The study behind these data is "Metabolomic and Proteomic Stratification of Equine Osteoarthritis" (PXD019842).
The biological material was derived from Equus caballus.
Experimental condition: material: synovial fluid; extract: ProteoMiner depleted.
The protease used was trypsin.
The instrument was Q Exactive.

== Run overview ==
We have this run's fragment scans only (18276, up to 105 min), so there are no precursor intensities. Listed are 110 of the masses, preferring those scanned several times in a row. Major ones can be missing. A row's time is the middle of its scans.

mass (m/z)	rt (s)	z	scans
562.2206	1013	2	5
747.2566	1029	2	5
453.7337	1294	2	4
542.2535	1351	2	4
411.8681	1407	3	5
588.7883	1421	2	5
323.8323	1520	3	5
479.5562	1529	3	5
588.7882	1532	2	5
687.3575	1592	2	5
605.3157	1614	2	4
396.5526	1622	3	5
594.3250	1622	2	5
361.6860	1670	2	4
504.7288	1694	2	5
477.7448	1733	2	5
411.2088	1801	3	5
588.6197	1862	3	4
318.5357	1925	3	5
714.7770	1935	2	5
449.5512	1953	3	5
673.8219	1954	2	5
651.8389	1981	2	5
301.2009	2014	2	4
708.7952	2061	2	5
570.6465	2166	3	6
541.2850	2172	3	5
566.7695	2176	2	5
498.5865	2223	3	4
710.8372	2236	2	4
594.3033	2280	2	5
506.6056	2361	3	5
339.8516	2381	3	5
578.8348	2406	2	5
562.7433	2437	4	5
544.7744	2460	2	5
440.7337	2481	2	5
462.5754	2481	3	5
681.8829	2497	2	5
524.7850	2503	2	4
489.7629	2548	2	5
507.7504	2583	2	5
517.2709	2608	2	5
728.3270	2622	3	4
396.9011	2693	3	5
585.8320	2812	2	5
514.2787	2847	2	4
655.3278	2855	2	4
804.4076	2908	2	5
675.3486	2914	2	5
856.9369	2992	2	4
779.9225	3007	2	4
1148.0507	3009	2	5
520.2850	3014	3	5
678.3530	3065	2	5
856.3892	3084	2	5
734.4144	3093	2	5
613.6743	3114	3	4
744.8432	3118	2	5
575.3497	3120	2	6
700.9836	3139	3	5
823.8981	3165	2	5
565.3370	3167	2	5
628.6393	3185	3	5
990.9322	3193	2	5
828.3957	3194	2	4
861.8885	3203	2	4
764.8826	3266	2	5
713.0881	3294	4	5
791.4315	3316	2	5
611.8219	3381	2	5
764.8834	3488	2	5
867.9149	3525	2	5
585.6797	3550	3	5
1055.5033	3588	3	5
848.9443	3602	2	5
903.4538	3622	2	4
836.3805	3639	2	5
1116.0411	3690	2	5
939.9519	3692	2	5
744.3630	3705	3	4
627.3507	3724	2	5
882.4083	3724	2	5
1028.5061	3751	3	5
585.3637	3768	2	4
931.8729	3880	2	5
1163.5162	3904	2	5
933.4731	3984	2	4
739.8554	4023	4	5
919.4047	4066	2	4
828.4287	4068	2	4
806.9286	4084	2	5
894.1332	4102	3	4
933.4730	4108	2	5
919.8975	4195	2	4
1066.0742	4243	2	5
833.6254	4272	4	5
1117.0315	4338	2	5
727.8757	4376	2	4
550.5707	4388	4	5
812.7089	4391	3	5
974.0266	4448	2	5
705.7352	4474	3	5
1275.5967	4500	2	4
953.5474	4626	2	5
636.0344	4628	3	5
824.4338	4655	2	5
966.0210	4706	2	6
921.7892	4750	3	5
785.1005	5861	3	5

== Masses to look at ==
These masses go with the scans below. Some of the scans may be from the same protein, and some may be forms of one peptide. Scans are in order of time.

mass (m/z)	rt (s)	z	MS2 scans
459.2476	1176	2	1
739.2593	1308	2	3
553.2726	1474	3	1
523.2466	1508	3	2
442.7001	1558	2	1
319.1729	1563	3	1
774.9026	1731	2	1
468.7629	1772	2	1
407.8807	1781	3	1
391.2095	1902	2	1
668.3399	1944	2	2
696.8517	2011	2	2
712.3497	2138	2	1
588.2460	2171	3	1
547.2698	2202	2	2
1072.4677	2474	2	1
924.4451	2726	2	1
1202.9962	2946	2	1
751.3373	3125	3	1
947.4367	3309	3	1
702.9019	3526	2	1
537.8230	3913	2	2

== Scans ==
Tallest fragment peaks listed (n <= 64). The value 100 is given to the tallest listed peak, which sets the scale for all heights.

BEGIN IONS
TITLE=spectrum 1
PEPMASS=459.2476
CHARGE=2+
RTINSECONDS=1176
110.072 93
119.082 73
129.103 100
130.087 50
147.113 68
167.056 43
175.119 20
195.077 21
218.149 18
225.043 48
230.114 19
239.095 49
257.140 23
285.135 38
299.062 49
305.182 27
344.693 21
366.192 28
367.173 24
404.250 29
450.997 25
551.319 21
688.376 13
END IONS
Peak annotations: {"147.113": "y1", "218.149": "y2", "305.182": "y3", "404.250": "y4", "551.319": "y5", "688.376": "y6", "344.693": "y6^2+", "230.114": "b2", "367.173": "b3", "129.103": "y1-H2O", "130.087": "y1-NH3", "257.140": "internal HF-CO", "285.135": "internal HF", "110.072": "immonium H"}
Putative peptide: TQHFVSAK
Chance of being right: 99%
Source protein: Alpha-L-fucosidase (FUCA1, F6SS69)

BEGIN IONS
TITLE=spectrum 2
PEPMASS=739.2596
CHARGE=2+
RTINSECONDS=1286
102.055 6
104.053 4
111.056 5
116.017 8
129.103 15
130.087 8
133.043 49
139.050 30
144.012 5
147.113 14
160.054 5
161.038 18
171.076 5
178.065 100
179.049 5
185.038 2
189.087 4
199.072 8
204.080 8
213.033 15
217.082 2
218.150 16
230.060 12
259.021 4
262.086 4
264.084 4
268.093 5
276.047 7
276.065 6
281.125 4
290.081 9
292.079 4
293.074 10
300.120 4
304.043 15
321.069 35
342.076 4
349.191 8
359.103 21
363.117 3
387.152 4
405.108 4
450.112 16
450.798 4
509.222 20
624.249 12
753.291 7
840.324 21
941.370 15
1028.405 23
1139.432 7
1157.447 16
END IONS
Peak annotations: {"147.113": "y1", "218.150": "y2", "349.191": "y3", "509.222": "y4", "624.249": "y5", "753.291": "y6", "840.324": "y7", "941.370": "y8", "1028.405": "y9", "1157.447": "y10", "321.069": "b2", "450.112": "b3", "129.103": "y1-H2O", "130.087": "y1-NH3", "1139.432": "y10-H2O", "133.043": "a1", "293.074": "a2", "171.076": "internal ST-H2O", "189.087": "internal ST", "199.072": "internal ES-H2O", "217.082": "internal ES", "262.086": "internal C(cam)E-CO", "264.084": "internal C(cam)M-CO", "276.065": "internal DC(cam)", "290.081": "internal C(cam)E", "292.079": "internal C(cam)M", "363.117": "internal C(cam)MA", "405.108": "internal EDC(cam)", "102.055": "immonium E", "104.053": "immonium M"}
Putative peptide: C(cam)C(cam)ESTSEDC(cam)MAK
Chance of being right: 99%
Source protein: Vitamin D-binding protein (GC, F6T0P6)

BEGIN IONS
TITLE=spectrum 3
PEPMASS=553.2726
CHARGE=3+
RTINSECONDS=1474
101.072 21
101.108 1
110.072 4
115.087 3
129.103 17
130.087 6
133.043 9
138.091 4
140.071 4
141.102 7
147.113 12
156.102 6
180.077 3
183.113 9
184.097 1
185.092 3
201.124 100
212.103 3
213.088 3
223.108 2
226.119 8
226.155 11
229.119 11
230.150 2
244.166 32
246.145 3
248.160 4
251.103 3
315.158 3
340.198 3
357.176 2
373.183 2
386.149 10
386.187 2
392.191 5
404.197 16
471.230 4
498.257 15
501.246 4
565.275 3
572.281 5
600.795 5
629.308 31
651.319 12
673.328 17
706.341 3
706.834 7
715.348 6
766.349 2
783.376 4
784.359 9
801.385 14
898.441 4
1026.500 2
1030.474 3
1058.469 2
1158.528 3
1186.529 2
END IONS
Peak annotations: {"147.113": "y1", "244.166": "y2", "404.197": "y3", "629.308": "y5", "315.158": "y5^2+", "501.246": "y8^2+", "565.275": "y9^2+", "600.795": "y10^2+", "651.319": "y11^2+", "715.348": "y12^2+", "229.119": "b2", "357.176": "b3", "129.103": "y1-H2O", "130.087": "y1-NH3", "226.155": "y2-H2O", "386.187": "y3-H2O", "706.341": "y12-H2O^2+", "706.834": "y12-NH3^2+", "201.124": "a2", "185.092": "internal DP-CO", "213.088": "internal DP", "226.119": "internal PQ", "373.183": "internal RTD", "386.149": "internal PQC(cam)", "101.072": "immonium Q", "101.108": "immonium K", "133.043": "immonium C(cam)"}
Putative peptide: DLQTAQRTDPQC(cam)PK
Chance of being right: 99%
Source protein: a variant or close relative of Complement C3 (C3, A0A9L0RG95)

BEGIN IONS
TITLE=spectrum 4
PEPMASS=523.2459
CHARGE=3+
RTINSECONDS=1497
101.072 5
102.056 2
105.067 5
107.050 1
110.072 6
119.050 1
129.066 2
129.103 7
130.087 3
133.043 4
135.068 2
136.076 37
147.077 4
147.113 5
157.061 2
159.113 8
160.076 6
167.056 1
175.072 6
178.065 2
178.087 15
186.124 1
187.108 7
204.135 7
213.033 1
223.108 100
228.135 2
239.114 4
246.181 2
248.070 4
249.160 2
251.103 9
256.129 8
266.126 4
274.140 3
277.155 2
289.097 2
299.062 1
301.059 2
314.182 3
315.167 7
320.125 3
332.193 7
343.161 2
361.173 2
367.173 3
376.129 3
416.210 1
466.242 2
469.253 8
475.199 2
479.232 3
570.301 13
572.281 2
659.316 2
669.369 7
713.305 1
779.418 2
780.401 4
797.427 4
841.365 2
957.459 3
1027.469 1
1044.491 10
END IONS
Peak annotations: {"147.113": "y1", "204.135": "y2", "332.193": "y3", "469.253": "y4", "570.301": "y5", "669.369": "y6", "797.427": "y7", "957.459": "y8", "479.232": "y8^2+", "1044.491": "y9", "572.281": "y10^2+", "659.316": "y12^2+", "251.103": "b2", "129.103": "y1-H2O", "130.087": "y1-NH3", "186.124": "y2-H2O", "187.108": "y2-NH3", "314.182": "y3-H2O", "315.167": "y3-NH3", "779.418": "y7-H2O", "780.401": "y7-NH3", "1027.469": "y9-NH3", "320.125": "b3-H2O", "223.108": "a2", "147.077": "internal SS-CO", "157.061": "internal SS-H2O", "175.072": "internal SS", "228.135": "internal QV", "239.114": "internal TH", "248.070": "internal SC(cam)", "256.129": "internal SSV-H2O", "266.126": "internal HQ", "274.140": "internal SSV", "289.097": "internal C(cam)Q", "361.173": "internal SSVS", "367.173": "internal THQ", "376.129": "internal SC(cam)Q", "466.242": "internal QVTH", "475.199": "internal VSC(cam)Q", "101.072": "immonium Q", "110.072": "immonium H", "133.043": "immonium C(cam)", "136.076": "immonium Y"}
Putative peptide: SYSSVSC(cam)QVTHQGK
Chance of being right: 99%
Source protein: a variant or close relative of Immmunoglobulin lambda light chain variable region (IGL, A0A0A1E470)

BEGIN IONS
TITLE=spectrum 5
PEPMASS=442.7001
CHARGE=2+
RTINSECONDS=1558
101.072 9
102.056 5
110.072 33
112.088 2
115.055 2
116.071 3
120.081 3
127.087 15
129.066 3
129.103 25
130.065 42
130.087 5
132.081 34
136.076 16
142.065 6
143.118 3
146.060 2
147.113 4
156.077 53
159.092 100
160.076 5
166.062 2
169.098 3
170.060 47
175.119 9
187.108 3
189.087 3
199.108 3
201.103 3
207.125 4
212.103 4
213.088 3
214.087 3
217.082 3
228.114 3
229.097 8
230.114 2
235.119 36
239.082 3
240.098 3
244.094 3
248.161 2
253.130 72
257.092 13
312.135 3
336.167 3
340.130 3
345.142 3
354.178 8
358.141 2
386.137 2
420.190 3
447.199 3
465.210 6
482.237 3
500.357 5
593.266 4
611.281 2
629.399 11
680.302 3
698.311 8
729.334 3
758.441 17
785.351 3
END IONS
Peak annotations: {"156.077": "y1", "253.130": "y2", "354.178": "y3", "482.237": "y4", "611.281": "y5", "698.311": "y6", "235.119": "y2-H2O", "336.167": "y3-H2O", "465.210": "y4-NH3", "593.266": "y5-H2O", "680.302": "y6-H2O", "189.087": "internal SE-CO", "199.108": "internal TP", "212.103": "internal QT-H2O", "217.082": "internal SE", "230.114": "internal QT", "345.142": "internal SEQ", "101.072": "immonium Q", "102.056": "immonium E", "110.072": "immonium H", "159.092": "immonium W"}
Putative peptide: WSEQTPH
Chance of being right: 99%
Source protein: Plasminogen (PLG, A0A9L0SQ87)

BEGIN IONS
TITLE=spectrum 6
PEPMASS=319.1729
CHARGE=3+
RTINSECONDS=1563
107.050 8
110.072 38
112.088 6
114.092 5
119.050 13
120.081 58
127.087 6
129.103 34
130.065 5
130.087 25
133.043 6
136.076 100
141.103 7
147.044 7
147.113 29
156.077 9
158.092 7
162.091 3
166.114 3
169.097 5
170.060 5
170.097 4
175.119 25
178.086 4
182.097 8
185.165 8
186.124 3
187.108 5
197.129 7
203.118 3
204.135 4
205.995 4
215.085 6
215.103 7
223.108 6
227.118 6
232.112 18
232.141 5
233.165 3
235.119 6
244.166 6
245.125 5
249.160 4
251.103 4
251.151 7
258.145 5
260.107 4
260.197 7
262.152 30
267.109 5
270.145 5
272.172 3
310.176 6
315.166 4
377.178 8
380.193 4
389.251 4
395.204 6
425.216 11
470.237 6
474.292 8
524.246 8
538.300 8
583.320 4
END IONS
Peak annotations: {"175.119": "y1", "262.152": "y2", "425.216": "y3", "538.300": "y4", "158.092": "y1-NH3", "245.125": "y2-NH3", "112.088": "immonium R-NH3", "120.081": "immonium F", "136.076": "immonium Y"}
Putative peptide: AAQFIYSR
Chance of being right: 95%
Source protein: HBS1-like protein (HBS1L, A0A9L0RHR0)

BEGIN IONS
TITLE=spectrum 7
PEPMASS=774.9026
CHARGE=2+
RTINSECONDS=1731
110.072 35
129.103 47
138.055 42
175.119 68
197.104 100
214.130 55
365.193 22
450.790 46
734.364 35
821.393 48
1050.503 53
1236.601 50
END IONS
Peak annotations: {"175.119": "y1", "734.364": "y6", "821.393": "y7", "1050.503": "y9", "1236.601": "y11", "214.130": "b2", "197.104": "b2-NH3"}
Putative peptide: GRVSVTQSGLTC(cam)QR
Chance of being right: 90%
Source protein: Plasminogen (PLG, A0A9L0SQ87)

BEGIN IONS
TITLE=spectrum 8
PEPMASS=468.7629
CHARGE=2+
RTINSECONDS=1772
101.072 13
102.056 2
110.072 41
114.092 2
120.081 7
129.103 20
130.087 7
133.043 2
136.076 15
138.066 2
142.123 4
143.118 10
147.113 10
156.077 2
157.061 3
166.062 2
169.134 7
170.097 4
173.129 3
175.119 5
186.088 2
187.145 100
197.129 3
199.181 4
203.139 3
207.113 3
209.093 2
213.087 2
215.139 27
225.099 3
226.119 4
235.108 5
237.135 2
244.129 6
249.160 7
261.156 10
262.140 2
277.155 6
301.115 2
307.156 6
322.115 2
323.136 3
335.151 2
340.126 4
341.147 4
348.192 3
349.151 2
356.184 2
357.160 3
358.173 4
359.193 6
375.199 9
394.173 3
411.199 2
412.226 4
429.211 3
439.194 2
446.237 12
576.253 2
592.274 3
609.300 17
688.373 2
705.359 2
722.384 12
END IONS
Peak annotations: {"147.113": "y1", "261.156": "y2", "375.199": "y3", "446.237": "y4", "609.300": "y5", "722.384": "y6", "215.139": "b2", "129.103": "y1-H2O", "130.087": "y1-NH3", "244.129": "y2-NH3", "358.173": "y3-NH3", "429.211": "y4-NH3", "592.274": "y5-NH3", "705.359": "y6-NH3", "197.129": "b2-H2O", "187.145": "a2", "186.088": "internal AN", "207.113": "internal YA-CO", "235.108": "internal YA", "249.160": "internal IY-CO", "277.155": "internal IY", "348.192": "internal IYA", "349.151": "internal YAN", "136.076": "immonium Y"}
Putative peptide: TLIYANNK
Chance of being right: 99%
Source protein: a variant or close relative of Immmunoglobulin lambda light chain variable region (IGL, A0A0A1E470)

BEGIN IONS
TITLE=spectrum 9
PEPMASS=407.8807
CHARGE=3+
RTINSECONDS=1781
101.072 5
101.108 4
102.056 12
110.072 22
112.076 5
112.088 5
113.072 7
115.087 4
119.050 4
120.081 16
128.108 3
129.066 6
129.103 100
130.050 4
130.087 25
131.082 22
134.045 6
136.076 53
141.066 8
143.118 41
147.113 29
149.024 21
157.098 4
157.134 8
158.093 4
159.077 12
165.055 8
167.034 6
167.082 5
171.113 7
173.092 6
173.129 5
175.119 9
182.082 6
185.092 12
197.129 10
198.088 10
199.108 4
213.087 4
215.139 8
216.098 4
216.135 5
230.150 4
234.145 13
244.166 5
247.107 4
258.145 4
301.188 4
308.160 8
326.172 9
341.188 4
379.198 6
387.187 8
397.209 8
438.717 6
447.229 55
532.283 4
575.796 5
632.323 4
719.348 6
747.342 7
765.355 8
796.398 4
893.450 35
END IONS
Peak annotations: {"147.113": "y1", "234.145": "y2", "341.188": "y6^2+", "796.398": "y7", "893.450": "y8", "447.229": "y8^2+", "532.283": "y10^2+", "575.796": "y11^2+", "159.077": "b2", "216.098": "b3", "129.103": "y1-H2O", "130.087": "y1-NH3", "216.135": "y2-H2O", "438.717": "y8-NH3^2+", "141.066": "b2-H2O", "198.088": "b3-H2O", "131.082": "a2", "258.145": "internal SGI", "326.172": "internal IPD", "101.108": "immonium K", "112.088": "immonium R-NH3", "120.081": "immonium F"}
Putative peptide: ASGIPDRFSGSK
Chance of being right: 99%
Source protein: a variant or close relative of Immmunoglobulin lambda light chain variable region (IGL, A0A0A1E470)

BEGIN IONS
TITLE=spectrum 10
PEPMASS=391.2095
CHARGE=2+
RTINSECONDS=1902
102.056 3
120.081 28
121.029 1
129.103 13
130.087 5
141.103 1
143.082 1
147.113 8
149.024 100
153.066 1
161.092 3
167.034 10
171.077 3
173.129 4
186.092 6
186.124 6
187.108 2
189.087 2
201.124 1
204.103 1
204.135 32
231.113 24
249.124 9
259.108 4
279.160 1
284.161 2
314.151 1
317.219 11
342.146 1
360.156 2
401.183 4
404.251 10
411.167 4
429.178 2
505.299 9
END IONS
Peak annotations: {"147.113": "y1", "204.135": "y2", "317.219": "y3", "404.251": "y4", "505.299": "y5", "129.103": "y1-H2O", "130.087": "y1-NH3", "186.124": "y2-H2O", "187.108": "y2-NH3", "259.108": "b2-H2O", "360.156": "b3-H2O", "102.056": "a1", "249.124": "a2", "120.081": "immonium F"}
Putative peptide: EFTSLGK
Chance of being right: 99%
Source protein: Vitamin D-binding protein (GC, F6T0P6)

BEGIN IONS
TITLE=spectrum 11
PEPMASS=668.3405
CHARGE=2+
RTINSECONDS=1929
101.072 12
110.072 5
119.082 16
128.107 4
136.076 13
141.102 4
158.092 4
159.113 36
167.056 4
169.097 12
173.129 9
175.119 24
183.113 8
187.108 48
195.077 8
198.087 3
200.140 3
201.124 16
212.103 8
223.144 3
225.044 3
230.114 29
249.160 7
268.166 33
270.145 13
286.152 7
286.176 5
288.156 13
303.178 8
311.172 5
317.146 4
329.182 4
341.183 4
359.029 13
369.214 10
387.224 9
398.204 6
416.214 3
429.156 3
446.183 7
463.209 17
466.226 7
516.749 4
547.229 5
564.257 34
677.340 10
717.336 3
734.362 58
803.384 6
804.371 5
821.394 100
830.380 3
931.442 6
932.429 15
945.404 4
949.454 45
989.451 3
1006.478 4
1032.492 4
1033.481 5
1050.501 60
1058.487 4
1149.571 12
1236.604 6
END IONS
Relative to scan 7, the neutral mass is about 213.12 Da lighter. The peaks in common include that scan's y1, y6, y7, y9 and y11.
Peak annotations: {"175.119": "y1", "303.178": "y2", "463.209": "y3", "564.257": "y4", "677.340": "y5", "734.362": "y6", "821.394": "y7", "949.454": "y8", "1050.501": "y9", "1149.571": "y10", "1236.604": "y11", "187.108": "b2", "286.176": "b3", "387.224": "b4", "158.092": "y1-NH3", "286.152": "y2-NH3", "446.183": "y3-NH3", "547.229": "y4-NH3", "717.336": "y6-NH3", "803.384": "y7-H2O", "804.371": "y7-NH3", "931.442": "y8-H2O", "932.429": "y8-NH3", "466.226": "y8-H2O^2+", "1032.492": "y9-H2O", "516.749": "y9-H2O^2+", "169.097": "b2-H2O", "268.166": "b3-H2O", "369.214": "b4-H2O", "159.113": "a2", "173.129": "internal VT-CO", "183.113": "internal VT-H2O", "201.124": "internal VT", "212.103": "internal TQ-H2O", "230.114": "internal TQ", "270.145": "internal SVT-H2O", "288.156": "internal SVT", "311.172": "internal VTQ-H2O", "317.146": "internal TQS", "329.182": "internal VTQ", "416.214": "internal SVTQ", "101.072": "immonium Q"}
Putative peptide: VSVTQSGLTC(cam)QR
Chance of being right: 99%
Source protein: Plasminogen (PLG, A0A9L0SQ87)

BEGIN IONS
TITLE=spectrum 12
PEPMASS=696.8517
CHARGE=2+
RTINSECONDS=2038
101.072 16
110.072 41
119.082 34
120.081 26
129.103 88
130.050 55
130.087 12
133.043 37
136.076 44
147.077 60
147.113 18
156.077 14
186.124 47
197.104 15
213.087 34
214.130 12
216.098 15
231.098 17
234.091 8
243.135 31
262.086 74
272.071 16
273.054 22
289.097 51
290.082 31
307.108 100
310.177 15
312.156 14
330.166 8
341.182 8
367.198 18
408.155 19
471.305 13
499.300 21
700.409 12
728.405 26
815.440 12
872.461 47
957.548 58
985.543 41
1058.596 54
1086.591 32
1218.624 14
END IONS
Peak annotations: {"147.077": "y1", "307.108": "y2", "408.155": "y3", "214.130": "b2", "499.300": "b5", "728.405": "b7", "815.440": "b8", "872.461": "b9", "985.543": "b10", "1086.591": "b11", "130.050": "y1-NH3", "289.097": "y2-H2O", "290.082": "y2-NH3", "197.104": "b2-NH3", "471.305": "a5", "700.409": "a7", "957.548": "a10", "1058.596": "a11", "101.072": "immonium Q", "133.043": "immonium C(cam)"}
Putative peptide: GRVSVTQSGLTC(cam)Q
Chance of being right: 99%
Source protein: Plasminogen (PLG, A0A9L0SQ87)

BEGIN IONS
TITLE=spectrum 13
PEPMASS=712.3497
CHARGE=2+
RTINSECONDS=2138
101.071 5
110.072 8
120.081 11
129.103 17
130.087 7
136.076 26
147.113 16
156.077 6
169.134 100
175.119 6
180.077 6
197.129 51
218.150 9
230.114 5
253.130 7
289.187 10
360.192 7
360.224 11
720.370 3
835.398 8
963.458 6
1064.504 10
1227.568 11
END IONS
Peak annotations: {"147.113": "y1", "218.150": "y2", "289.187": "y3", "360.224": "y4", "720.370": "y7", "835.398": "y8", "963.458": "y9", "1064.504": "y10", "1227.568": "y11", "197.129": "b2", "360.192": "b3", "129.103": "y1-H2O", "130.087": "y1-NH3", "169.134": "a2", "230.114": "internal TQ", "101.071": "immonium Q", "136.076": "immonium Y"}
Putative peptide: PVYTQDC(cam)SLAAAK
Chance of being right: 99%
Source protein: Alanine--tRNA ligase (AARS1, F6XX28)

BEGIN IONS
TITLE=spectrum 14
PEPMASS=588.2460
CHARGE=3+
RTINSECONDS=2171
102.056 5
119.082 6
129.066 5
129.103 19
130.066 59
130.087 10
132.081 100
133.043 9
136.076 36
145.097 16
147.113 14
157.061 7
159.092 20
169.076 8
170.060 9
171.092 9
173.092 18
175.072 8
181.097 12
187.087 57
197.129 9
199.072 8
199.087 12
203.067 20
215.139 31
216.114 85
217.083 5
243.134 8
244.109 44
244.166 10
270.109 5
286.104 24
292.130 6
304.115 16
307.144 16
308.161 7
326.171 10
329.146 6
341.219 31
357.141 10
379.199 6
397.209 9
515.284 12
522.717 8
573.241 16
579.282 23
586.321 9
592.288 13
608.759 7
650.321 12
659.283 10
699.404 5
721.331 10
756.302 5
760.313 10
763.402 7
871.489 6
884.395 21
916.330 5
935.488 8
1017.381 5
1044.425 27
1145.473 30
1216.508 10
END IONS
Peak annotations: {"147.113": "y1", "307.144": "y2", "592.288": "y4", "721.331": "y5", "884.395": "y6", "1044.425": "y7", "522.717": "y7^2+", "1145.473": "y8", "573.241": "y8^2+", "1216.508": "y9", "608.759": "y9^2+", "659.283": "y10^2+", "760.313": "y12^2+", "244.109": "b2", "129.103": "y1-H2O", "130.087": "y1-NH3", "216.114": "a2", "286.104": "internal SDT-H2O", "304.115": "internal SDT", "102.056": "immonium E", "133.043": "immonium C(cam)", "136.076": "immonium Y", "159.092": "immonium W"}
Putative peptide: GWSDTATC(cam)YEREC(cam)K
Chance of being right: 99%
Source protein: Complement factor H (CFH, F7E3H8)

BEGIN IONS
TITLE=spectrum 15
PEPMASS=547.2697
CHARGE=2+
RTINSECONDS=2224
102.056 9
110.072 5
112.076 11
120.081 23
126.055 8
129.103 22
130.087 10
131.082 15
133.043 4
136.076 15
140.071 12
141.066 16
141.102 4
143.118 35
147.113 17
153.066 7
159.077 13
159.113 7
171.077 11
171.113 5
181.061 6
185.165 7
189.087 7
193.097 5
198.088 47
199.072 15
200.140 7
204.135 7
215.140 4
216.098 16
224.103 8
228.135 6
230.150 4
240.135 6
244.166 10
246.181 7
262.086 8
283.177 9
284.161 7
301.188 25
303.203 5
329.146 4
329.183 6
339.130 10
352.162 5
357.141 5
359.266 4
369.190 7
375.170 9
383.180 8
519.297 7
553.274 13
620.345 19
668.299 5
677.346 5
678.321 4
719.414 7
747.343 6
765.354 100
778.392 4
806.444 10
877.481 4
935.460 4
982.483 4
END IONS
Relative to scan 9, this peptide measures about 128.10 Da lighter. Shared peaks include that scan's b2 and b3. Shifted by that mass, divided by the ion's charge: scan 9's y7 to 668.299 (y6 here), y8 to 765.354 (y7 here), y8^2+ to 383.180 (y7^2+ here).
Peak annotations: {"553.274": "y5", "668.299": "y6", "765.354": "y7", "383.180": "y7^2+", "935.460": "y9", "159.077": "b2", "216.098": "b3", "329.183": "b4", "747.343": "y7-H2O", "141.066": "b2-H2O", "198.088": "b3-H2O", "131.082": "a2", "301.188": "a4", "369.190": "internal PDR", "120.081": "immonium F"}
Putative peptide: ASGIPDRFSGS
Chance of being right: 99%
Source protein: a variant or close relative of Immmunoglobulin lambda light chain variable region (IGL, A0A0A1E470)

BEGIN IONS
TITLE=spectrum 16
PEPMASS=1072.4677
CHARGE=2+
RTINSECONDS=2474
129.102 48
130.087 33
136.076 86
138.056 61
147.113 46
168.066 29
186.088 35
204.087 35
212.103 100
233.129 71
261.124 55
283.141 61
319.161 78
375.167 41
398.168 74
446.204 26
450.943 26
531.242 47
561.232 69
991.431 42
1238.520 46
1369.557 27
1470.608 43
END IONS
Peak annotations: {"147.113": "y1", "319.161": "y3", "531.242": "y5", "1238.520": "y10", "1369.557": "y11", "1470.608": "y12", "261.124": "b2", "375.167": "b3", "446.204": "b4", "561.232": "b5", "129.102": "y1-H2O", "130.087": "y1-NH3", "233.129": "a2", "186.088": "internal NA", "212.103": "internal PN", "283.141": "internal PNA", "398.168": "internal PNAD", "136.076": "immonium Y"}
Putative peptide: YPNADLTMNYC(cam)RNPDGDK
Chance of being right: 99%
Source protein: Plasminogen (PLG, A0A9L0SQ87)

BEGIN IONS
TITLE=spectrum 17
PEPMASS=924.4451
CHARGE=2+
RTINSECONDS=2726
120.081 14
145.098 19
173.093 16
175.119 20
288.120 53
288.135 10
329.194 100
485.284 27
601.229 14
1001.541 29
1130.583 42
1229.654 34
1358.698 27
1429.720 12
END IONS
Peak annotations: {"175.119": "y1", "329.194": "y3", "485.284": "y5", "1001.541": "y10", "1130.583": "y11", "1229.654": "y12", "1358.698": "y13", "1429.720": "y14", "173.093": "b2", "288.120": "b3", "601.229": "b6-H2O", "145.098": "a2"}
Putative peptide: TADMAEVETTTNVGVPGR
Chance of being right: 99%
Source protein: Sushi, nidogen and EGF-like domain-containing protein 1 (SNED1, F6RXB8)

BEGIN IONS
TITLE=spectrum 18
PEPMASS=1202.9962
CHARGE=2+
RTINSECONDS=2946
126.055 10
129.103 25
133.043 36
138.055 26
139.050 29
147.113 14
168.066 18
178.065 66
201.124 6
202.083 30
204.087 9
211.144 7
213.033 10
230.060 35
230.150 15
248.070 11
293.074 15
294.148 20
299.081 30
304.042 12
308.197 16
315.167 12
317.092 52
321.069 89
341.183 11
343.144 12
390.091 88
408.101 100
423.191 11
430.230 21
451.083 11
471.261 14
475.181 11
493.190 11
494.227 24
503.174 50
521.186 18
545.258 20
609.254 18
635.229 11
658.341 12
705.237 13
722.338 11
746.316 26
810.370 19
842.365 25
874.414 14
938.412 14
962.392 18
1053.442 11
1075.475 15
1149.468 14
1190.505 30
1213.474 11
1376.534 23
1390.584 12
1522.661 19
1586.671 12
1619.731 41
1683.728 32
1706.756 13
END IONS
Peak annotations: {"147.113": "y1", "294.148": "y2", "423.191": "y3", "494.227": "y4", "609.254": "y5", "722.338": "y6", "938.412": "y8", "1053.442": "y9", "1213.474": "y10", "1376.534": "y11", "1586.671": "y13", "1683.728": "y14", "842.365": "y14^2+", "321.069": "b2", "408.101": "b3", "521.186": "b4", "635.229": "b5", "129.103": "y1-H2O", "230.150": "y2-CH4SO", "430.230": "y4-CH4SO", "545.258": "y5-CH4SO", "658.341": "y6-CH4SO", "874.414": "y8-CH4SO", "1149.468": "y10-CH4SO", "1619.731": "y14-CH4SO", "810.370": "y14-CH4SO^2+", "1706.756": "y15-CH4SO", "390.091": "b3-H2O", "503.174": "b4-H2O", "705.237": "b6-NH3", "133.043": "a1", "293.074": "a2", "493.190": "a4", "201.124": "internal SI", "202.083": "internal NS", "211.144": "internal PL", "230.060": "internal C(cam)S-H2O", "248.070": "internal C(cam)S", "308.197": "internal PPL", "315.167": "internal SIN", "471.261": "internal PPLY", "746.316": "internal PPLYC(cam)D"}
Putative peptide: C(cam)C(cam)SINSPPLYC(cam)DSEIDAEM(ox)K
Chance of being right: 99%
Source protein: Vitamin D-binding protein (GC, F6T0P6)

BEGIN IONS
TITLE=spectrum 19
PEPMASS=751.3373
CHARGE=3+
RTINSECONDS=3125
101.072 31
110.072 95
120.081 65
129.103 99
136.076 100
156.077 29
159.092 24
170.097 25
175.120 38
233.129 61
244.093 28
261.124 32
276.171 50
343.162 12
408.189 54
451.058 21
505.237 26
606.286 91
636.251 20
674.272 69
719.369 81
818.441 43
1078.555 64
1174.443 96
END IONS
Peak annotations: {"175.120": "y1", "505.237": "y4", "606.286": "y5", "719.369": "y6", "818.441": "y7", "1078.555": "y9", "674.272": "b5", "1174.443": "b9", "636.251": "b10^2+", "233.129": "internal YP-CO", "244.093": "internal QD", "261.124": "internal YP", "101.072": "immonium Q", "136.076": "immonium Y"}
Putative peptide: C(cam)YPRN(-nh3)PC(cam)QDPYVLTSENR
Chance of being right: 35%
Source protein: EGF-containing fibulin-like extracellular matrix protein 1 (EFEMP1, F6PVG3), if the peptide is right

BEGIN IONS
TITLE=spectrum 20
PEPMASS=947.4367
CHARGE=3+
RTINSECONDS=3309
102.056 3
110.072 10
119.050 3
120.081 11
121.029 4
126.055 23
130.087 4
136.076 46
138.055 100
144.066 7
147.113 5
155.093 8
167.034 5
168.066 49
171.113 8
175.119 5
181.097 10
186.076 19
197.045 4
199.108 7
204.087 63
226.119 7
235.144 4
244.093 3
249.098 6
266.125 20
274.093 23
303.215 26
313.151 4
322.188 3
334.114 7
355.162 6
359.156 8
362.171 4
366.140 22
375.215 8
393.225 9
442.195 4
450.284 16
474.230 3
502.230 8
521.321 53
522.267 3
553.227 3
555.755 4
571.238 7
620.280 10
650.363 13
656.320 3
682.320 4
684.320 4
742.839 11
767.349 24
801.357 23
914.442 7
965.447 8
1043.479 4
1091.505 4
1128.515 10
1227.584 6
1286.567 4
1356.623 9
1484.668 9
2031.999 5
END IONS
Peak annotations: {"147.113": "y1", "303.215": "y2", "450.284": "y3", "521.321": "y4", "650.363": "y5", "801.357": "y6", "914.442": "y7", "1043.479": "y8", "1286.567": "y10", "1484.668": "y12", "742.839": "y12^2+", "266.125": "b2", "620.280": "b5", "767.349": "b6", "965.447": "b8", "1128.515": "b9", "1227.584": "b10", "1356.623": "b11", "130.087": "y1-NH3", "249.098": "b2-NH3", "555.755": "b9-H2O^2+", "171.113": "internal PT-CO", "181.097": "internal PT-H2O", "199.108": "internal PT", "226.119": "internal QP", "244.093": "internal NE", "313.151": "internal PTN", "355.162": "internal PQE", "362.171": "internal PTY", "375.215": "internal AFR", "442.195": "internal EPTN", "502.230": "internal PQEF", "571.238": "internal PTNEE", "684.320": "internal PTNEEI", "102.056": "immonium E", "110.072": "immonium H", "120.081": "immonium F", "136.076": "immonium Y"}
Putative peptide: HQPQEFPTYVEPTNEEIC(triox)EAFRK
Chance of being right: 90%
Source protein: Vitamin D-binding protein (GC, F6T0P6)

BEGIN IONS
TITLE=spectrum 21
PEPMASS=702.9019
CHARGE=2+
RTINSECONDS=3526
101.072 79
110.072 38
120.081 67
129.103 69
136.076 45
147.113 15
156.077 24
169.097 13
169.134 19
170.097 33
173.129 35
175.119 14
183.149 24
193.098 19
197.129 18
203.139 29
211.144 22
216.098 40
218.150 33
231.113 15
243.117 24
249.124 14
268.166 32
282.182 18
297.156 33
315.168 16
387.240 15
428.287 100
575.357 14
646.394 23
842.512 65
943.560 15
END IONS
Peak annotations: {"147.113": "y1", "218.150": "y2", "428.287": "y4", "575.357": "y5", "646.394": "y6", "842.512": "y8", "943.560": "y9", "315.168": "b3", "129.103": "y1-H2O", "169.097": "b2-H2O", "297.156": "b3-H2O", "268.166": "internal PVA", "282.182": "internal PIA", "101.072": "immonium Q", "120.081": "immonium F"}
Putative peptide: VSQFTPVAFPIAK
Chance of being right: 99%
Source protein: Sushi, nidogen and EGF-like domain-containing protein 1 (SNED1, F6RXB8)

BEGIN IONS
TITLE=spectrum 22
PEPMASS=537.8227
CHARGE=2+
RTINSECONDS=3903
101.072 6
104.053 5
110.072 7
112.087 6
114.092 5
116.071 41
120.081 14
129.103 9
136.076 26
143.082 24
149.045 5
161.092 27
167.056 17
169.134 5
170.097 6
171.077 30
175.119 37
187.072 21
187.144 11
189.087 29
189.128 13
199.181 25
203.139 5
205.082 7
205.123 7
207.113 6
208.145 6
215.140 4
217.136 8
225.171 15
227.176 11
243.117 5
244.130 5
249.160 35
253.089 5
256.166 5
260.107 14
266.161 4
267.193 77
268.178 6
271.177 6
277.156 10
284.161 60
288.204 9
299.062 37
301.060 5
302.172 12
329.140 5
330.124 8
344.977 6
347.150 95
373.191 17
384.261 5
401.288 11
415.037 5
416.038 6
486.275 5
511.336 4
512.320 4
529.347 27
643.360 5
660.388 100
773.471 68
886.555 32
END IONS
Peak annotations: {"175.119": "y1", "288.204": "y2", "401.288": "y3", "529.347": "y4", "660.388": "y5", "773.471": "y6", "886.555": "y7", "189.087": "b2", "302.172": "b3", "271.177": "y2-NH3", "384.261": "y3-NH3", "511.336": "y4-H2O", "512.320": "y4-NH3", "643.360": "y5-NH3", "171.077": "b2-H2O", "284.161": "b3-H2O", "161.092": "a2", "187.144": "internal TL-CO", "199.181": "internal LI-CO", "215.140": "internal TL", "227.176": "internal LI", "260.107": "internal MQ", "373.191": "internal IMQ", "486.275": "internal LIMQ", "101.072": "immonium Q", "104.053": "immonium M", "112.087": "immonium R-NH3"}
Putative peptide: STLIMQLLR
Chance of being right: 99%
Source protein: Tyrosine 3-monooxygenase/tryptophan 5-monooxygenase activation protein zeta (YWHAZ, A0A9L0SRR1)

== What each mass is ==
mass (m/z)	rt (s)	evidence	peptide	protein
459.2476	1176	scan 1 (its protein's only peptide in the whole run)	TQHFVSAK	FUCA1 (rests on one peptide)
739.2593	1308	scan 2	C(cam)C(cam)ESTSEDC(cam)MAK	Vitamin D-binding protein (F6T0P6)
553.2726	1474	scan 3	DLQTAQRTDPQC(cam)PK	a variant or close relative of Complement C3 (A0A9L0RG95)
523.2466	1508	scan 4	SYSSVSC(cam)QVTHQGK	a variant or close relative of IGL
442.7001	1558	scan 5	WSEQTPH	PLG
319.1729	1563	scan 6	AAQFIYSR	HBS1L
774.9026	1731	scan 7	GRVSVTQSGLTC(cam)QR	PLG
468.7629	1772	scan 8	TLIYANNK	a variant or close relative of IGL
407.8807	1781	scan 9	ASGIPDRFSGSK	a variant or close relative of IGL
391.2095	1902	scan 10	EFTSLGK	Vitamin D-binding protein (F6T0P6)
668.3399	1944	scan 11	VSVTQSGLTC(cam)QR	PLG
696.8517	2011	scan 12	GRVSVTQSGLTC(cam)Q	PLG
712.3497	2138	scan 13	PVYTQDC(cam)SLAAAK	AARS1
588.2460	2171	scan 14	GWSDTATC(cam)YEREC(cam)K	CFH
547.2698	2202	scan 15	ASGIPDRFSGS	a variant or close relative of IGL
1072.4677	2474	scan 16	YPNADLTMNYC(cam)RNPDGDK	PLG
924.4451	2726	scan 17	TADMAEVETTTNVGVPGR	SNED1
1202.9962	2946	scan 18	C(cam)C(cam)SINSPPLYC(cam)DSEIDAEM(ox)K	Vitamin D-binding protein (F6T0P6)
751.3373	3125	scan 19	C(cam)YPRN(-nh3)PC(cam)QDPYVLTSENR (only a guess)	EFEMP1, if the peptide is right
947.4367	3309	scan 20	HQPQEFPTYVEPTNEEIC(triox)EAFRK	Vitamin D-binding protein (F6T0P6)
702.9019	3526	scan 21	VSQFTPVAFPIAK	SNED1
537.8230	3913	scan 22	STLIMQLLR	YWHAZ

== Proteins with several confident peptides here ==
- Scans 2, 10, 18 and 20: 4 peptides of Vitamin D-binding protein (GC, F6T0P6). These scans cover residues 45-51, 142-164, 279-290 and 466-485 of its 488 residues.
- Scans 4, 8, 9 and 15: 4 peptides of Immmunoglobulin lambda light chain variable region (IGL, A0A0A1E470) or of its close relatives.
- Scans 5, 7, 11, 12 and 16: 5 peptides of Plasminogen (PLG, A0A9L0SQ87). These scans cover residues 352-372 and 483-500 of its 878 residues.
- Scans 17 and 21: 2 peptides of Sushi, nidogen and EGF-like domain-containing protein 1 (SNED1, F6RXB8). These scans cover residues 84-96 and 233-250 of its 1421 residues.